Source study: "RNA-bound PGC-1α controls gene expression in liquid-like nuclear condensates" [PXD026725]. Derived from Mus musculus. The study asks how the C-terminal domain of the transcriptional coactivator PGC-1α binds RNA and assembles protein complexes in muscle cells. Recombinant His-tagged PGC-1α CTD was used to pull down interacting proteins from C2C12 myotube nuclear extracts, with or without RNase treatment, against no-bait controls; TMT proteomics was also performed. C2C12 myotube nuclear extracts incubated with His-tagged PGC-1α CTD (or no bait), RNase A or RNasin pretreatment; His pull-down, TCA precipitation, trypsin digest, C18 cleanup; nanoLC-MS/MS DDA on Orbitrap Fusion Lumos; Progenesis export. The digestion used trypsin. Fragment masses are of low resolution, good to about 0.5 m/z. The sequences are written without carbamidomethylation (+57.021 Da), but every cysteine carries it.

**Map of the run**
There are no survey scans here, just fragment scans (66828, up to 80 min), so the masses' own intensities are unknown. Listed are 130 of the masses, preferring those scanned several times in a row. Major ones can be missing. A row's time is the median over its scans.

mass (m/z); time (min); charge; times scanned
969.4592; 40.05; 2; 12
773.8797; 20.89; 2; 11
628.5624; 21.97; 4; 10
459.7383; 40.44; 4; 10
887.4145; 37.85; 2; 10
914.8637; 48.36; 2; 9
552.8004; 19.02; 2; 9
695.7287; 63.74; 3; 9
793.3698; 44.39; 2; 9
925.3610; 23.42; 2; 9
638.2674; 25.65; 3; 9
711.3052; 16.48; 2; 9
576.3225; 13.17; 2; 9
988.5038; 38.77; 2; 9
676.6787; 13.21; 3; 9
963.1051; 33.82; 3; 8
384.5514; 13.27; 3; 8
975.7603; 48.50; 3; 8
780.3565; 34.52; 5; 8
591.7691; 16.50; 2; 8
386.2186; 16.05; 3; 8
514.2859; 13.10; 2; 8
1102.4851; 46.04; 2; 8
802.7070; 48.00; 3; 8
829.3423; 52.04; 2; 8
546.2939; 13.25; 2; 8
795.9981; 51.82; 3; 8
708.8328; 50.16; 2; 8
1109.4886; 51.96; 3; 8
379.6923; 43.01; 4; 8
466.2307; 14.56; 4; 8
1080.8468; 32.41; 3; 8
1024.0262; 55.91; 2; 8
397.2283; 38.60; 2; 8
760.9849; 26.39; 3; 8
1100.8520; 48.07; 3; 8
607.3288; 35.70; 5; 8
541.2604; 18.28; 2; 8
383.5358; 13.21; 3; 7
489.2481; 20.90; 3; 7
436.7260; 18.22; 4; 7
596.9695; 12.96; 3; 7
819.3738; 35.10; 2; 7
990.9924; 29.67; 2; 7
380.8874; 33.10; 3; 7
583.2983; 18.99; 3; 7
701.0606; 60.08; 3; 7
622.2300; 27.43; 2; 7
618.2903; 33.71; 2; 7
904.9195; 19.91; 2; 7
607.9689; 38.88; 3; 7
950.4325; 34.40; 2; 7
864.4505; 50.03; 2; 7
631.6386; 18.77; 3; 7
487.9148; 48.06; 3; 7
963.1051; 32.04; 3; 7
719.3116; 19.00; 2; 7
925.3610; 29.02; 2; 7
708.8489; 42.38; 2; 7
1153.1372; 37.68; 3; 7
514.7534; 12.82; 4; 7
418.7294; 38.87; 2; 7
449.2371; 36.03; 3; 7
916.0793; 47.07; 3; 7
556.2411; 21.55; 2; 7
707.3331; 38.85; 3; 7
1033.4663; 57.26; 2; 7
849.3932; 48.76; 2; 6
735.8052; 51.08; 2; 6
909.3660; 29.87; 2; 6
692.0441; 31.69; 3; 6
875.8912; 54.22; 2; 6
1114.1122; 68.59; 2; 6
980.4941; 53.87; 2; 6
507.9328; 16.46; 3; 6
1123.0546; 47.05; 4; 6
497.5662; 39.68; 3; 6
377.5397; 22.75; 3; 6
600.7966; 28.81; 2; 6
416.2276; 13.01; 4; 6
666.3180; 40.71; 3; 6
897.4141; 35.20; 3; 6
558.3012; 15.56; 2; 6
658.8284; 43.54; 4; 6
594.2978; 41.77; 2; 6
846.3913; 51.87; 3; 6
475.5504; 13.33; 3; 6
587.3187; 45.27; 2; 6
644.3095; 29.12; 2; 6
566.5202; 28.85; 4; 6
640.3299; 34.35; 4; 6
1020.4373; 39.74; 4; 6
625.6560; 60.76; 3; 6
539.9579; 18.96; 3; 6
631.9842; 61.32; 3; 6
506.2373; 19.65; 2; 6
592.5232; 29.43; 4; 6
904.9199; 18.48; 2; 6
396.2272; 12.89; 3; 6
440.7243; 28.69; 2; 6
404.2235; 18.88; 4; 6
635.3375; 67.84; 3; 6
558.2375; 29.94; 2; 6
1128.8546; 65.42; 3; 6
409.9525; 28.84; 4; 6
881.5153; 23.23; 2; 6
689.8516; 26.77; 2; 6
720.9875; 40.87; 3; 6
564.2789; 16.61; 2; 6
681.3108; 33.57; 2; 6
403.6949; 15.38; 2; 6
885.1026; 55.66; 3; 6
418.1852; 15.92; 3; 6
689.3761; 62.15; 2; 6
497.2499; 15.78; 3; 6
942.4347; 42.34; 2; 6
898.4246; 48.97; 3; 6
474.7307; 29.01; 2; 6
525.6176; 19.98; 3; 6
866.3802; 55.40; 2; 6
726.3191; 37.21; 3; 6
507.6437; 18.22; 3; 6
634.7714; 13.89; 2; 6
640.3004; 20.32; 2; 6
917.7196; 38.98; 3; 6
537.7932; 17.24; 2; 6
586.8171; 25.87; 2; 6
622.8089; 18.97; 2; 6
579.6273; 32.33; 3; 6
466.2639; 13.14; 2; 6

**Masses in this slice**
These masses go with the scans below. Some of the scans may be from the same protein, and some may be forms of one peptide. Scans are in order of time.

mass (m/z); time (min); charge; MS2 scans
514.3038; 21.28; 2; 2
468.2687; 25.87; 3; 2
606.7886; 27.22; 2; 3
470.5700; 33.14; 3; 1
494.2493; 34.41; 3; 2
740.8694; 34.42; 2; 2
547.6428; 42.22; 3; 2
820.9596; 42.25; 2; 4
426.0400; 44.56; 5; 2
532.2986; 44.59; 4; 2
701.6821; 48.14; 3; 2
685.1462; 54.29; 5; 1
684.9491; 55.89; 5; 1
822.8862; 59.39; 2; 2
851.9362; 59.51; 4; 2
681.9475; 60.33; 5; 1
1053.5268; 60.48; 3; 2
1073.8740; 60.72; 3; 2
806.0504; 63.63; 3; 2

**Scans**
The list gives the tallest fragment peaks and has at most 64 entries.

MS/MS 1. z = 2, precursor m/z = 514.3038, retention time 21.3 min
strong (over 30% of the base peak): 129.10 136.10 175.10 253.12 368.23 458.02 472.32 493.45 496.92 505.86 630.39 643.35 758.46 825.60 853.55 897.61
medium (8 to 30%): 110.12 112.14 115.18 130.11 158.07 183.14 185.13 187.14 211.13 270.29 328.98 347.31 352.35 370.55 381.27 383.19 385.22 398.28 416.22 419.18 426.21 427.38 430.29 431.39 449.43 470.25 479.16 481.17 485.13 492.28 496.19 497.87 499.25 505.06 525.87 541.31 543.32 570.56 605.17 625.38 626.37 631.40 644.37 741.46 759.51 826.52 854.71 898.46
First choice: IRQSASPLR (99%)
Assigned peaks:
175.10  y1
758.46  y7
643.35  b6
853.55  b8
630.39  y6
253.12  b2-NH3
368.23  y3-NH3
472.32  y4
458.02  y8++
759.51  y7 13C
385.22  y3
625.38  b6-H2O
543.32  y5
644.37  b6 13C
270.29  b2
398.28  b3
158.07  y1-NH3
854.71  b8 13C
631.40  y6 13C
381.27  b3-NH3

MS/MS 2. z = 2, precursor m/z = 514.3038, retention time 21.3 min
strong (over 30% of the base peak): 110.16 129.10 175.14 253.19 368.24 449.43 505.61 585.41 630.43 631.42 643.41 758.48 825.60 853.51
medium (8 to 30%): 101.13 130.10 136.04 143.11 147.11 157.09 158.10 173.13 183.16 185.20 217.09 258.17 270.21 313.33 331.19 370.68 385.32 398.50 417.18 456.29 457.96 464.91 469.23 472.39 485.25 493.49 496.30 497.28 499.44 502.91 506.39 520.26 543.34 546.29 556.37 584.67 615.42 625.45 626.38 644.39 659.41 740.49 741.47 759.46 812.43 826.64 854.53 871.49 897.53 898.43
Same precursor as scan 1 and at about the same time. Shared peaks include scan 1's b8, y1, y3, y4, y5, y6, y7 and y8++.
First choice: IRQSASPLR (99%)
Assigned peaks:
175.14  y1
758.48  y7
643.41  b6
253.19  b2-NH3
505.61  precursor-H2O++
853.51  b8
368.24  y3-NH3
630.43  y6
897.53  y8-NH3
625.45  b6-H2O
759.46  y7 13C
385.32  y3
270.21  b2
854.53  b8 13C
457.96  y8++
644.39  b6 13C
472.39  y4
543.34  y5
898.43  y8-NH3 13C
615.42  a6
741.47  y7-NH3
740.49  b7
556.37  b5
485.25  b4
158.10  y1-NH3

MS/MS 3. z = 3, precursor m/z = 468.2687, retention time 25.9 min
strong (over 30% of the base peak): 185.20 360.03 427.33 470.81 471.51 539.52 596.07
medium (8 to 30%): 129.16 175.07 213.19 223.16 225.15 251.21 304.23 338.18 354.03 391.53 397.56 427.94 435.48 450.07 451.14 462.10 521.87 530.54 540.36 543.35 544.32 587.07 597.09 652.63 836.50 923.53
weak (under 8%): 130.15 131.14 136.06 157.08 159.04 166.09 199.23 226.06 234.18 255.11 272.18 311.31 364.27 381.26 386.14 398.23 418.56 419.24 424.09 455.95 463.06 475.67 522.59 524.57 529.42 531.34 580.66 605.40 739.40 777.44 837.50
First choice: VLLHSPGRPSSPR (99%)
Assigned peaks:
596.07  y11++
539.52  y10++
470.81  y9++
360.03  y10+++
427.33  y8++
185.20  a2
652.63  y12++
213.19  b2
530.54  y10-H2O++
543.35  y5
836.50  y8-NH3
923.53  y9-NH3
587.07  y11-H2O++
435.48  y12+++ or a4
175.07  y1
544.32  y5 13C
837.50  y8-NH3 13C
157.08  y1-H2O

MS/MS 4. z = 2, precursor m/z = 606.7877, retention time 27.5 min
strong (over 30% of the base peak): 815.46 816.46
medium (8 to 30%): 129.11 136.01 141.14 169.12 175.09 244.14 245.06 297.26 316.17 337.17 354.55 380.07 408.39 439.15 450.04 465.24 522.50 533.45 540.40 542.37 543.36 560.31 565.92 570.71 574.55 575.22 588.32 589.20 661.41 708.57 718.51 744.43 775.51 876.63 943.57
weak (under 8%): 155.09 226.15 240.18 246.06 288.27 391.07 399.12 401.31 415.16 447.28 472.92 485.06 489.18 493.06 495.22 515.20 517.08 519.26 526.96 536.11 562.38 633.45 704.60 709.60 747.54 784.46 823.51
First choice: YSM[Oxidation]PGTLNSRA (99%)
Assigned peaks:
815.46  y8
816.46  y8 13C
542.37  y5-H2O
718.51  y7
316.17  y3-NH3
543.36  y5-H2O 13C
408.39  y8++
380.07  b3-H2O
661.41  y6
560.31  y5
447.28  y4
495.22  b4

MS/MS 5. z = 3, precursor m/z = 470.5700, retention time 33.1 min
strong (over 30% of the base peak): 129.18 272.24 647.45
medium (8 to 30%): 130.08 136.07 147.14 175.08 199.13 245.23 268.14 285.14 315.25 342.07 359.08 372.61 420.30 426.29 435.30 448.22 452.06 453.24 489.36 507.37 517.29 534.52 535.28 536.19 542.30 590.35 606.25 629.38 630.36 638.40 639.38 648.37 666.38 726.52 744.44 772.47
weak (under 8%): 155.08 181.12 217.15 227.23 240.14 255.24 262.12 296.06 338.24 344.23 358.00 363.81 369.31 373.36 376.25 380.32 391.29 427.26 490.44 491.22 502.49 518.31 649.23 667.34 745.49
First choice: QRYSMPGTLNSR (99%)
Assigned peaks:
647.45  y6
175.08  y1
535.28  b4
666.38  b5
744.44  y7
489.36  y4
590.35  y5
136.07  Imm-Y
629.38  y6-H2O
245.23  y4++ or y2-NH3
448.22  b3
285.14  b2
517.29  b4-H2O
268.14  b2-NH3 or b4++
536.19  b4 13C
420.30  a3
262.12  y2
490.44  y4 13C
745.49  y7 13C
376.25  y3
667.34  b5 13C

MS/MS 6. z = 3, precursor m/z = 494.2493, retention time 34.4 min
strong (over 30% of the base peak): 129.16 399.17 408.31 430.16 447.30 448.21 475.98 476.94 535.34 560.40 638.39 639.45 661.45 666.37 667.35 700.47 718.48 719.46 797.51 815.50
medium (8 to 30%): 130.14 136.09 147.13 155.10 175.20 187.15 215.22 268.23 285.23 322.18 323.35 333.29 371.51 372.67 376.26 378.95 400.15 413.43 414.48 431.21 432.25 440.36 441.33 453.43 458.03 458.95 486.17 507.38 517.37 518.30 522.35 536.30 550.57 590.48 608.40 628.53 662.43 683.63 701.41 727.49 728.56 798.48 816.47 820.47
Relative to scan 5, this peptide measures about 71.04 Da heavier. Shared peaks include that scan's b2, b4 and b5. Moved by the same mass: that scan's y2 to 333.29 (y3 here), y3 to 447.30 (y4 here), y4 to 560.40 (y5 here), y5 to 661.45 (y6 here), y6 to 718.48 (y7 here).
First choice: QRYSMPGTLNSRA (99%)
Assigned peaks:
666.37  b5
447.30  y4
718.48  y7
535.34  b4
815.50  y8
560.40  y5
667.35  b5 13C
661.45  y6
408.31  y8++
719.46  y7 13C
268.23  b2-NH3 or b4++
517.37  y10++ or b4-H2O
536.30  b4 13C
507.38  a4
136.09  Imm-Y
816.47  y8 13C
820.47  b7
333.29  y3
285.23  b2
662.43  y6 13C

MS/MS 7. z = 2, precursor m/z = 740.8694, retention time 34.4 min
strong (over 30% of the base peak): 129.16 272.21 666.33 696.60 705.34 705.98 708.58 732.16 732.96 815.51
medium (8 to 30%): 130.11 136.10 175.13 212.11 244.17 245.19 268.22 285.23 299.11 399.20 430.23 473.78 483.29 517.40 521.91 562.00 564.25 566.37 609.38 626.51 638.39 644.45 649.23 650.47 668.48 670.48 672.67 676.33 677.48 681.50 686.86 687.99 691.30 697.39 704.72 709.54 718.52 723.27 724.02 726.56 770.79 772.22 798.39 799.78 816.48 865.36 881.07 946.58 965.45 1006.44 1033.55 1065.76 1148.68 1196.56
The same neutral mass as scan 6, in a different charge state and at about the same time. Shared peaks include scan 6's b2, b5, y7 and y8.
First choice: QRYSMPGTLNSRA (99%)
Assigned peaks:
732.16  precursor-H2O++
815.51  y8
696.60  b12++
666.33  b5
136.10  Imm-Y
816.48  y8 13C
268.22  b2-NH3
718.52  y7
430.23  b3-H2O or y4-NH3
285.23  b2
1033.55  y10
1148.68  b10
1196.56  y11
638.39  a5
517.40  b4-H2O or y10++
473.78  y9++
946.58  y9

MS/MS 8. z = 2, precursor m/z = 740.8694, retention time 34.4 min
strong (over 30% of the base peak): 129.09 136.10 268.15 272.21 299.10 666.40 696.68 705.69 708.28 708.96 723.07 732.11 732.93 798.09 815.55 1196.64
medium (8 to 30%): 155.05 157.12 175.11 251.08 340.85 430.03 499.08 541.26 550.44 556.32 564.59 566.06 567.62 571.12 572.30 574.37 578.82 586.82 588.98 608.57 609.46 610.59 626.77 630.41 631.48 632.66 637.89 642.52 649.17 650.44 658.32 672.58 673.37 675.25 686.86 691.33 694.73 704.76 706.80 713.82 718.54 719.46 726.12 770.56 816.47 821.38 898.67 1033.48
Same precursor as scan 7 and at about the same time. Recurring here: scan 7's b5, b12++, y7, y8, y10 and y11.
First choice: QRYSMPGTLNSRA (99%)
Assigned peaks:
732.11  precursor-H2O++
696.68  b12++
815.55  y8
268.15  b2-NH3
666.40  b5
1196.64  y11
136.10  Imm-Y
1033.48  y10
718.54  y7
816.47  y8 13C

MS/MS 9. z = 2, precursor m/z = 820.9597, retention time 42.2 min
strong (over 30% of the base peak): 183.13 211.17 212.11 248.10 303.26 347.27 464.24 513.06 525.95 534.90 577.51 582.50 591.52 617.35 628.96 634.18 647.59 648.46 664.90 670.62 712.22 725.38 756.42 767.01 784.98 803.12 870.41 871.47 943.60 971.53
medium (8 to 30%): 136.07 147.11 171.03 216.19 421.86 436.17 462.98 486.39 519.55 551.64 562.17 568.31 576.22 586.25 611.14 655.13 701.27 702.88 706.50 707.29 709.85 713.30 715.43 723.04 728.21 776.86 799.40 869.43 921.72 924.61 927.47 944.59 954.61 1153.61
First choice: ISGGRDFHTPIIVTK (99%)
Assigned peaks:
591.52  b11++
870.41  b8
971.53  b9
248.10  y2
871.47  b8 13C
670.62  y6
534.90  b10++
183.13  b2-H2O
347.27  y3
586.25  b6
1153.61  y10-NH3 or a11
147.11  y1
715.43  b7-H2O
486.39  b9++
568.31  b6-H2O

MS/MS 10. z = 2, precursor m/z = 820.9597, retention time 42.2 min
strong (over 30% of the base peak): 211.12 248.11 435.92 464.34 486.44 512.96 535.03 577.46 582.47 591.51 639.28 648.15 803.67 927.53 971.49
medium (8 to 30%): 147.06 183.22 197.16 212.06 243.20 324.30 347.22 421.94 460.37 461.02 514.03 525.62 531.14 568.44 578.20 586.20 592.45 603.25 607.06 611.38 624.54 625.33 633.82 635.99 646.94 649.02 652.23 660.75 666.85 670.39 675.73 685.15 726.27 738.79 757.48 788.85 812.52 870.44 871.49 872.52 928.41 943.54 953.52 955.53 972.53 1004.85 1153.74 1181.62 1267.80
Same precursor as scan 9 and at about the same time. The peaks in common include that scan's b9, b9++, b10++, b11++, y1, y2, y3 and y6.
First choice: ISGGRDFHTPIIVTK (99%)
Assigned peaks:
591.51  b11++
486.44  b9++
435.92  b8++
535.03  b10++
248.11  y2
971.49  b9
347.22  y3
147.06  y1
870.44  b8
953.52  b9-H2O
586.20  b6
1181.62  b11
972.53  b9 13C
670.39  y6
460.37  y4
871.49  b8 13C

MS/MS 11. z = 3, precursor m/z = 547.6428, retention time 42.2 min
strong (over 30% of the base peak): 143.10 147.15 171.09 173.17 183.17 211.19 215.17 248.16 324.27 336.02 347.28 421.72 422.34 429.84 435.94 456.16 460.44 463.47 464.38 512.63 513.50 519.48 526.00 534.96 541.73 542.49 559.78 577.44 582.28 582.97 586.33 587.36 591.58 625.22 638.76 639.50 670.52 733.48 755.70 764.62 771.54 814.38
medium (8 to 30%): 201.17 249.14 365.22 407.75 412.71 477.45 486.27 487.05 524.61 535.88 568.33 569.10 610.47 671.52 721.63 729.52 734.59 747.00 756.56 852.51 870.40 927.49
The same neutral mass as scan 9, at another charge and at about the same time. Shared peaks include scan 9's b8, b9++, b10++, b11++, y1, y2, y3 and y6.
First choice: ISGGRDFHTPIIVTK (99%)
Assigned peaks:
764.62  y14++
591.58  b11++
670.52  y6
534.96  b10++
248.16  y2
586.33  b6
347.28  y3
147.15  y1
435.94  b8++
733.48  b7
173.17  a2
460.44  y4
183.17  b2-H2O
771.54  y7
541.73  precursor-H2O+++
587.36  b6 13C
671.52  y6 13C
870.40  b8
201.17  b2
486.27  b9++
568.33  b6-H2O
734.59  b7 13C
477.45  b9-H2O++

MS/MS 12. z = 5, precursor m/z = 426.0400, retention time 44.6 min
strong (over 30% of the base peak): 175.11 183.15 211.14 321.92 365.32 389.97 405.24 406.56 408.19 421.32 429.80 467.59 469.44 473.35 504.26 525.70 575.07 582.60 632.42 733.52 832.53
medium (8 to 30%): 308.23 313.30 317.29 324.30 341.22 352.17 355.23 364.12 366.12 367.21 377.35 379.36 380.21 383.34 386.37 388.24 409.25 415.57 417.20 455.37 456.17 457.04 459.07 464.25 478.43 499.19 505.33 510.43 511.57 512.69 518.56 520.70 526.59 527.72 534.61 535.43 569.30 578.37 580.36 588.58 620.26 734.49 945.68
Compared with scan 11, the neutral mass is about 485.26 Da heavier. Shifted by that mass: scan 11's y1 to 632.42 (y5 here), y2 to 733.52 (y6 here), y3 to 832.53 (y7 here), y4 to 945.68 (y8 here).
First choice: ISGGRDFHTPIIVTKVTER (99%)
Assigned peaks:
504.26  y4
473.35  y8++
183.15  b2-H2O
405.24  y3
175.11  y1
733.52  y6
632.42  y5
575.07  b16+++
832.53  y7
367.21  b7++ or y6++
734.49  y6 13C
945.68  y8
505.33  y4 13C
388.24  y3-NH3
578.37  y10++

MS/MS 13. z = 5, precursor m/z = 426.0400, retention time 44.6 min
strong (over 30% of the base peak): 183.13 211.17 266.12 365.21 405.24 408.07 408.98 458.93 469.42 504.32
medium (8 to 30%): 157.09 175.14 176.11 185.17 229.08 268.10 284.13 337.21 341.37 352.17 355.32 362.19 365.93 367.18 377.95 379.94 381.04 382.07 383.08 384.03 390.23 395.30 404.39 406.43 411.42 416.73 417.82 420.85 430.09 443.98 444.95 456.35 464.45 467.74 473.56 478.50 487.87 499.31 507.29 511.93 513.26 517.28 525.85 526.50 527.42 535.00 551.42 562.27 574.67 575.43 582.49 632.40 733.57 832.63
Same precursor as scan 12 and at about the same time. Shared peaks include that scan's y1, y3, y4, y5 and y7.
First choice: ISGGRDFHTPIIVTKVTER (90%)
Assigned peaks:
504.32  y4
183.13  b2-H2O
405.24  y3
535.00  b10++
175.14  y1
632.40  y5
832.63  y7

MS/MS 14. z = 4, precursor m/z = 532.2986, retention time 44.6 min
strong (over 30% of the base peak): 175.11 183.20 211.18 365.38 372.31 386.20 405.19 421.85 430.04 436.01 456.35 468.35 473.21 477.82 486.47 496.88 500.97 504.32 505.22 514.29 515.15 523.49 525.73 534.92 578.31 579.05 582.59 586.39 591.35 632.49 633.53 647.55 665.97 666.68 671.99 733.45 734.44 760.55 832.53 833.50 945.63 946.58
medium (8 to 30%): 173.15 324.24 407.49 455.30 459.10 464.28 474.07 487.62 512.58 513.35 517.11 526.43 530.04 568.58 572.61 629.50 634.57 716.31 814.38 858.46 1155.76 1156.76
The same neutral mass as scan 12, at another charge and at about the same time. Shared peaks include that scan's y1, y3, y4, y5, y7, y8 and y10++.
First choice: ISGGRDFHTPIIVTKVTER (99%)
Assigned peaks:
733.45  y6 or b7
504.32  y4
671.99  y18+++
945.63  y8
591.35  b11++
175.11  y1
183.20  b2-H2O
486.47  b9++
832.53  y7
632.49  y5
534.92  b10++
405.19  y3
436.01  b8++
505.22  y4 13C
586.39  b6
578.31  y10++
386.20  y10+++
946.58  y8 13C
833.50  y7 13C
1155.76  y10
530.04  y9++
716.31  b7-NH3 or y6-NH3
173.15  a2
1156.76  y10 13C

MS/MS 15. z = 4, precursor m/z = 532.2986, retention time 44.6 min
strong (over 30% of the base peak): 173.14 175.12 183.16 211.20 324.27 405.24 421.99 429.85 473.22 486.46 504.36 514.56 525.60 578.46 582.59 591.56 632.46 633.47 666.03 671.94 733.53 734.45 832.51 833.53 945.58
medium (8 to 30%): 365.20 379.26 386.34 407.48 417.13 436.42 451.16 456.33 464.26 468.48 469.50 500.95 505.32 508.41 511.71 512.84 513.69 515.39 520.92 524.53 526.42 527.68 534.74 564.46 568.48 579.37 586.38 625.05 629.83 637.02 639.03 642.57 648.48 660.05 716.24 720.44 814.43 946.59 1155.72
Same precursor as scan 14 and at about the same time. The peaks in common include that scan's y3, y4, y5, y7, y8, y10, y10++ and y18+++.
First choice: ISGGRDFHTPIIVTKVTER (99%)
Assigned peaks:
733.53  y6
504.36  y4
832.51  y7
578.46  y10++
591.56  b11++
945.58  y8
514.56  y13+++
486.46  b9++
632.46  y5
671.94  y18+++
175.12  y1
734.45  y6 13C
183.16  b2-H2O
405.24  y3
173.14  a2
833.53  y7 13C
534.74  b10++
586.38  b6
1155.72  y10
946.59  y8 13C
505.32  y4 13C
639.03  b12-H2O++
520.92  y9-H2O++
814.43  y7-H2O

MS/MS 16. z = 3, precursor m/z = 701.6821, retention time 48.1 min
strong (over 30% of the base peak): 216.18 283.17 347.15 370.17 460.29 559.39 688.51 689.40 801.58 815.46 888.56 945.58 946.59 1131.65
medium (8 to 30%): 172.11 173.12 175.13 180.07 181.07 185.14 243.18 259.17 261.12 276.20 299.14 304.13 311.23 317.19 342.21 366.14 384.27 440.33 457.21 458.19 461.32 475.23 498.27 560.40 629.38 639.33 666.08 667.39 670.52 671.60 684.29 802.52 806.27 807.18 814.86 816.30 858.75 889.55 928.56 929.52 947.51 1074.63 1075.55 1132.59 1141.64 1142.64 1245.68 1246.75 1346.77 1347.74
First choice: SQTASPGQTNGEGSLEVLATR (99%)
Assigned peaks:
945.58  y9
688.51  y6
559.39  y5
460.29  y4
216.18  b2
946.59  y9 13C
347.15  y3
1131.65  y11
801.58  y7
689.40  y6 13C
370.17  b4-H2O
888.56  y8
175.13  y1
1132.59  y11 13C
299.14  b3-H2O
928.56  y9-NH3
560.40  y5 13C
457.21  b5-H2O
1245.68  y12
317.19  b3
814.86  y16++
276.20  y2
475.23  b5
1346.77  y13
1246.75  y12 13C
1347.74  y13 13C
461.32  y4 13C
1074.63  y10
259.17  y2-NH3
629.38  b7
802.52  y7 13C
889.55  y8 13C
858.75  y17++
1075.55  y10 13C

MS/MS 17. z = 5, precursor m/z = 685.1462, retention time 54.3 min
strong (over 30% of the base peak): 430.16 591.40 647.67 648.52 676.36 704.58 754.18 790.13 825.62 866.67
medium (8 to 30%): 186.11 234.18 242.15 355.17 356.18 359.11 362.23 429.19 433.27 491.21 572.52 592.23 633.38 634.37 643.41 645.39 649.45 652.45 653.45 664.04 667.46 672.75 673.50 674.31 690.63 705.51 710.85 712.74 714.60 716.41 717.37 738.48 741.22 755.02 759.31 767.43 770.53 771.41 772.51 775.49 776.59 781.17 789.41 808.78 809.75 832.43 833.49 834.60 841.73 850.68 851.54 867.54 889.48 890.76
First choice: GKAEAADLRPGDIIVAIN[Deamidated]GQSAENM[Oxidation]LHAEAQSK (95%)
Assigned peaks:
704.58  b14++
647.67  b13++
591.40  b12++
866.67  y16++
754.18  b15++
789.41  b16++
633.38  y6
770.53  y7
738.48  b8-H2O
186.11  b2
433.27  y4
362.23  y3
643.41  b7
234.18  y2

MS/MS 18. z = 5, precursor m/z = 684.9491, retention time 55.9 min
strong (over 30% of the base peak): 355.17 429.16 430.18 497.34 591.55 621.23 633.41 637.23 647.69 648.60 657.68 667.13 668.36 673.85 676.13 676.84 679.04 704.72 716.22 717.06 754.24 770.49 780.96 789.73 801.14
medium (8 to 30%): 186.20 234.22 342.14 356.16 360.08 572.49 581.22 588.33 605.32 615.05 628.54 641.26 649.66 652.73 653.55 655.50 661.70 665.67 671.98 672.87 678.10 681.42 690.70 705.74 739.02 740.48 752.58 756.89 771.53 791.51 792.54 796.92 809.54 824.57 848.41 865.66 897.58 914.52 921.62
Compared with scan 17, the neutral mass is about 0.99 Da lighter. Shared peaks include that scan's b2, b12++, b14++, b16++, y2, y6 and y7.
First choice: GKAEAADLRPGDIIVAINGQSAENM[Oxidation]LHAEAQSK (99%)
Assigned peaks:
704.72  b14++
591.55  b12++
789.73  b16++
770.49  y7
633.41  y6
672.87  y12++
186.20  b2
234.22  y2
681.42  precursor-H2O^5

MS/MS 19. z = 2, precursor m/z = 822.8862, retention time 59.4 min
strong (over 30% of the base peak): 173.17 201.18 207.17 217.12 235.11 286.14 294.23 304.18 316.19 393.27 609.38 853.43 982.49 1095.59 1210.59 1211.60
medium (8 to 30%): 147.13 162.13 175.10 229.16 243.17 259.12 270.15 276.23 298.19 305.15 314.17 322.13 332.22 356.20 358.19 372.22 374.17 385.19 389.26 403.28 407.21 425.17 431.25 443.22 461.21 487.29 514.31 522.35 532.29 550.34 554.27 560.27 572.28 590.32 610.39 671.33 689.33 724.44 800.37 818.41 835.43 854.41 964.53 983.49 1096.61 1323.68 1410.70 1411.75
First choice: FSSLDLEEDSEVFK (99%)
Assigned peaks:
304.18  b3-H2O
1210.59  y10
217.12  b2-H2O
982.49  y8
1095.59  y9
294.23  y2 or a3
853.43  y7
207.17  a2
609.38  y5
393.27  y3
1211.60  y10 13C
235.11  b2
724.44  y6
983.49  y8 13C
147.13  y1
1096.61  y9 13C
1410.70  y12
532.29  b5-H2O
854.41  y7 13C
1323.68  y11
522.35  y4
322.13  b3
550.34  b5
835.43  y7-H2O
407.21  a4
610.39  y5 13C
1411.75  y12 13C
276.23  y2-H2O

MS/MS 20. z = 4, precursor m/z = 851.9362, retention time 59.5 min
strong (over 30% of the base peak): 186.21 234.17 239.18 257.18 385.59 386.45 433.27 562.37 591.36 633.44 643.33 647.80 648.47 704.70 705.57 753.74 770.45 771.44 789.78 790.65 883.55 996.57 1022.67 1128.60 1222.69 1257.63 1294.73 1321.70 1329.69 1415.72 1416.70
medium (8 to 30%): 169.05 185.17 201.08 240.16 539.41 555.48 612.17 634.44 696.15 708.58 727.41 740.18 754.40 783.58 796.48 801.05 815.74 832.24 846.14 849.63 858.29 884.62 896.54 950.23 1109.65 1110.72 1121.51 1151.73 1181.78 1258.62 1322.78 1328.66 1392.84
Compared with scan 18, this peptide measures about 15.99 Da lighter. Recurring here: scan 18's b2, b12++, b16++, y2, y6 and y7.
First choice: GKAEAADLRPGDIIVAINGQSAENMLHAEAQSK (99%)
Assigned peaks:
186.21  b2
789.78  b16++
770.45  y7
704.70  b14++ or y20+++
633.44  y6
591.36  b12++
883.55  y8
771.44  y7 13C
234.17  y2
1415.72  y13
562.37  y5
1128.60  y10
257.18  b3
433.27  y4
643.33  b7
239.18  b3-H2O
1294.73  b13
1257.63  y11
1416.70  y13 13C
1258.62  y11 13C
634.44  y6 13C
858.29  y16++
708.58  y13++
884.62  y8 13C
1328.66  y12
846.14  b17++
801.05  y15++
950.23  y18++
1181.78  b12

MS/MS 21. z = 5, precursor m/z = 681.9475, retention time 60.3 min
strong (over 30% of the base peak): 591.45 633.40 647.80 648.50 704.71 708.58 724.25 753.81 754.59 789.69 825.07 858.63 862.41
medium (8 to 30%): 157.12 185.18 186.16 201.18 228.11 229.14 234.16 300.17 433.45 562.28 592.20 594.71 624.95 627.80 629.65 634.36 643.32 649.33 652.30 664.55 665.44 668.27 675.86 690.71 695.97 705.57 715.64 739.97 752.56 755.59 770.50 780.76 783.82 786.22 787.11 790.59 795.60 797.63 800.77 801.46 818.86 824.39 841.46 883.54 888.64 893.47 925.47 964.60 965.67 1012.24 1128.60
Against scan 20, this peptide measures about 0.99 Da heavier. The peaks in common include that scan's y4, y5, y6, y7, y8, y10, y13++ and y16++.
First choice: GKAEAADLRPGDIIVAIN[Deamidated]GQSAENMLHAEAQSK (75%); alternatively GKAEAADLRPGDIIVAINGQSAEN[Deamidated]MLHAEAQSK (5%)
Assigned peaks under the best match:
704.71  b14++ or y20+++
591.45  b12++
647.80  b13++
858.63  y16++
789.69  b16++
633.40  y6
708.58  y13++
753.81  b15++
770.50  y7
186.16  b2
234.16  y2
229.14  a3 or b5++
883.54  y8
925.47  b27+++
562.28  y5
643.32  b7
1128.60  y10
433.45  y4
634.36  y6 13C

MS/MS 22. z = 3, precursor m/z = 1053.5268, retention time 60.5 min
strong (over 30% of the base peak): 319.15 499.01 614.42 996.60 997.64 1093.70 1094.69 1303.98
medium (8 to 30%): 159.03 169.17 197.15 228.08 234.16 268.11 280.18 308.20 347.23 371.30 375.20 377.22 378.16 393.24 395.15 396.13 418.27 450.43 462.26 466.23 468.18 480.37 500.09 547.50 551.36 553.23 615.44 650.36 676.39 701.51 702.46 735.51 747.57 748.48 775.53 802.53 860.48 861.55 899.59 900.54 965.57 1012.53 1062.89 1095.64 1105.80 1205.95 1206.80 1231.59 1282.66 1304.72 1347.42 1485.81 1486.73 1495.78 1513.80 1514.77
First choice: SACFSPVSLSPRPCSPFSTPPPTSPVALSK (99%)
Assigned peaks:
1093.70  y11
996.60  y10
1094.69  y11 13C
499.01  y10++
319.15  b3
1303.98  y25++
614.42  y6
997.64  y10 13C
899.59  y9
418.27  y4
347.23  y3
701.51  y7
547.50  y11++
450.43  y9++
1205.95  y23++
676.39  y19+++
1347.42  y26++
234.16  y2
900.54  y9 13C
1105.80  y21++
650.36  b6
553.23  b5
466.23  b4
802.53  y8
615.44  y6 13C
159.03  b2
702.46  y7 13C

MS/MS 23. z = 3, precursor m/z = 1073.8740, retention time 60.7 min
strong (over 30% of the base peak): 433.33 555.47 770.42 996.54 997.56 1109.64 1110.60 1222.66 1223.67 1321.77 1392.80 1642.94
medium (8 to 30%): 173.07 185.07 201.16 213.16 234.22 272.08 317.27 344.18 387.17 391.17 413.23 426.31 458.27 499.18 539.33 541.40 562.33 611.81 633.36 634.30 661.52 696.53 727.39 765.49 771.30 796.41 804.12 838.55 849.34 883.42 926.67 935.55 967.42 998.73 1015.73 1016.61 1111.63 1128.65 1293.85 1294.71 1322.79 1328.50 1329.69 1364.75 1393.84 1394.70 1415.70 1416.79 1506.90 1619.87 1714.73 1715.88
Compared with scan 20, the neutral mass is about 185.12 Da lighter. Shared peaks include that scan's y2, y4, y5, y6, y7, y8, y10 and y13. Moved by the same mass: that scan's b7 to 458.27 (b5 here), b12 to 996.54 (b10 here), b13 to 1109.64 (b11 here).
First choice: AEAADLRPGDIIVAINGQSAENMLHAEAQSK (99%)
Assigned peaks:
1109.64  b11
996.54  b10
1222.66  b12
770.42  y7
1392.80  b14
1223.67  b12 13C
1321.77  b13
555.47  b11++
1110.60  b11 13C
433.33  y4
997.56  b10 13C
883.42  y8
633.36  y6
771.30  y7 13C
727.39  b7
1393.84  b14 13C
1416.79  y13 13C
1415.70  y13
661.52  b13++
1322.79  b13 13C
1364.75  a14
611.81  b12++
562.33  y5
234.22  y2
1128.65  y10
1329.69  b26++
201.16  b2
317.27  y6++
1619.87  b16
1714.73  y16
1715.88  y16 13C
458.27  b5
344.18  y3-H2O
272.08  b3
173.07  a2

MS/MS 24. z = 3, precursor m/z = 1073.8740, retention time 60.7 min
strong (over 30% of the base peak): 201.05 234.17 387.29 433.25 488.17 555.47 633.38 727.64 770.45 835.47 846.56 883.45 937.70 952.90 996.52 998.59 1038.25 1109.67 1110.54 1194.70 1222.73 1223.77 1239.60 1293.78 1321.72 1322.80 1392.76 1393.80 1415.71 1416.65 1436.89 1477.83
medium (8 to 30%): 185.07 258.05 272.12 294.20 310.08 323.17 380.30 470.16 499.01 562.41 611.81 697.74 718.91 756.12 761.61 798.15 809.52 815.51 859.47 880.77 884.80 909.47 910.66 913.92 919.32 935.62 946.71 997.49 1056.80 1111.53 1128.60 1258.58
The same precursor as scan 23 and at about the same time. The peaks in common include scan 23's y2, y4, y5, y6, y7, y8, y10 and y13.
First choice: AEAADLRPGDIIVAINGQSAENMLHAEAQSK (98%)
Assigned peaks:
770.45  y7
1109.67  b11
1222.73  b12
996.52  b10
1223.77  b12 13C
1321.72  b13
633.38  y6
555.47  b11++
1110.54  b11 13C
1392.76  b14
201.05  b2
1415.71  y13
883.45  y8
234.17  y2
433.25  y4
1322.80  b13 13C
1416.65  y13 13C
937.70  b19-H2O++
1128.60  y10
611.81  b12++
946.71  b19++
499.01  b10++
272.12  b3
562.41  y5

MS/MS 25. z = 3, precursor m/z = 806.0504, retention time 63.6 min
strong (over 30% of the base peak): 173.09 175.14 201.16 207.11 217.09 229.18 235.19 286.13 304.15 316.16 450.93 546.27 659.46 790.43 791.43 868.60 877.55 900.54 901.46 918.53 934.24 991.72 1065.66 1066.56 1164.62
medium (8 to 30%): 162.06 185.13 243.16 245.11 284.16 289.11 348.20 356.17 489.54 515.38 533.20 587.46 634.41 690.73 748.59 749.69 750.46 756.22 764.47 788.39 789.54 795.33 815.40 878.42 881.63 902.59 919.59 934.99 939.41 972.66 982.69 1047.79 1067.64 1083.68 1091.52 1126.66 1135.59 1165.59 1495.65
Relative to scan 19, the neutral mass is about 771.37 Da heavier. Shared peaks include scan 19's b2. Shifted by that mass: scan 19's y1 to 918.53 (y7 here), y3 to 1164.62 (y9 here), y6 to 1495.65 (y12 here).
First choice: FSSLDLEEDSEVFKMLQENR (99%)
Assigned peaks:
1065.66  y8
1066.56  y8 13C
790.43  y6
304.15  b3-H2O
991.72  y16++
659.46  y5
217.09  b2-H2O
207.11  a2
877.55  y14++
918.53  y7
1164.62  y9
900.54  y7-H2O
175.14  y1
235.19  b2
934.24  y15++
546.27  y4
1091.52  y18++
289.11  y2
919.59  y7 13C
982.69  y16-H2O++
1495.65  y12
690.73  y11++
1165.59  y9 13C
748.59  y12++

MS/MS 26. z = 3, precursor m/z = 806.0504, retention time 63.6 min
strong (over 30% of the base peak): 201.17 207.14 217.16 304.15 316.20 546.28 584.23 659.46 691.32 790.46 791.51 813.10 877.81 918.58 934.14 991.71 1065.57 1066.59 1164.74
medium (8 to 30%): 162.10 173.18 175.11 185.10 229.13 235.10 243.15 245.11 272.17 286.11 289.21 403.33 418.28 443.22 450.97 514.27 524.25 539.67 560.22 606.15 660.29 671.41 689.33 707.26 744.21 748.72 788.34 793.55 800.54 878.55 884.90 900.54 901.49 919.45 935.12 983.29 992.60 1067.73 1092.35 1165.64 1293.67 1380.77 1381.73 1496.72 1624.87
The same precursor as scan 25 and at about the same time. Shared peaks include that scan's y6, y7, y8, y9, y12++, y14++, y15++ and y16++.
First choice: FSSLDLEEDSEVFKMLQENR (99%)
Assigned peaks:
1065.57  y8
790.46  y6
1066.59  y8 13C
991.71  y16++
1164.74  y9
918.58  y7
207.14  a2
813.10  y13++
217.16  b2-H2O
659.46  y5
877.81  y14++
304.15  b3-H2O
546.28  y4
934.14  y15++
691.32  y11++
791.51  y6 13C
175.11  y1
1624.87  y13
235.10  b2
1293.67  y10
289.21  y2
901.49  y7-NH3
919.45  y7 13C
1165.64  y9 13C
660.29  y5 13C
900.54  y7-H2O
1380.77  y11
272.17  y2-NH3
748.72  y12++
418.28  y3

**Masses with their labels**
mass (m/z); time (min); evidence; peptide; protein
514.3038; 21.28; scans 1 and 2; IRQSASPLR; Pdlim2
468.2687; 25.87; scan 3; VLLHSPGRPSSPR; Pdlim2
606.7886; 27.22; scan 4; YSM[Oxidation]PGTLNSRA; Pdlim2
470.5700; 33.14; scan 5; QRYSMPGTLNSR; Pdlim2
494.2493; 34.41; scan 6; QRYSMPGTLNSRA; Pdlim2
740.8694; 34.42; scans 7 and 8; QRYSMPGTLNSRA; Pdlim2
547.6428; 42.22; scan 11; ISGGRDFHTPIIVTK; Pdlim2
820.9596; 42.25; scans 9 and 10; ISGGRDFHTPIIVTK; Pdlim2
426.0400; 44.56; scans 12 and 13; ISGGRDFHTPIIVTKVTER; Pdlim2
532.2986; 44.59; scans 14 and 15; ISGGRDFHTPIIVTKVTER; Pdlim2
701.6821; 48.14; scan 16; SQTASPGQTNGEGSLEVLATR; Pdlim2
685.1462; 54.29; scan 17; GKAEAADLRPGDIIVAIN[Deamidated]GQSAENM[Oxidation]LHAEAQSK; Pdlim2
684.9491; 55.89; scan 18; GKAEAADLRPGDIIVAINGQSAENM[Oxidation]LHAEAQSK; Pdlim2
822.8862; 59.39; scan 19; FSSLDLEEDSEVFK; Pdlim2
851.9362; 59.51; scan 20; GKAEAADLRPGDIIVAINGQSAENMLHAEAQSK; Pdlim2
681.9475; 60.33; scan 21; GKAEAADLRPGDIIVAIN[Deamidated]GQSAENMLHAEAQSK (site uncertain); Pdlim2
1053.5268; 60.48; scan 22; SACFSPVSLSPRPCSPFSTPPPTSPVALSK; Pdlim2
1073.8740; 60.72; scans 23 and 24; AEAADLRPGDIIVAINGQSAENMLHAEAQSK; Pdlim2
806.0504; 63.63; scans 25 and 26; FSSLDLEEDSEVFKMLQENR; Pdlim2

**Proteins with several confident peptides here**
- Scans 1, 2, 3, 4, 5, 6, 7, 8, 9, 10, 11, 12, 13, 14, 15, 16, 17, 18, 19, 20, 21, 22, 23, 24, 25 and 26: 13 peptides of PDZ and LIM domain protein 2 (Pdlim2, Q8R1G6). These scans cover residues 17-77, 83-103, 120-149, 195-227 and 337-349 of its 349 residues.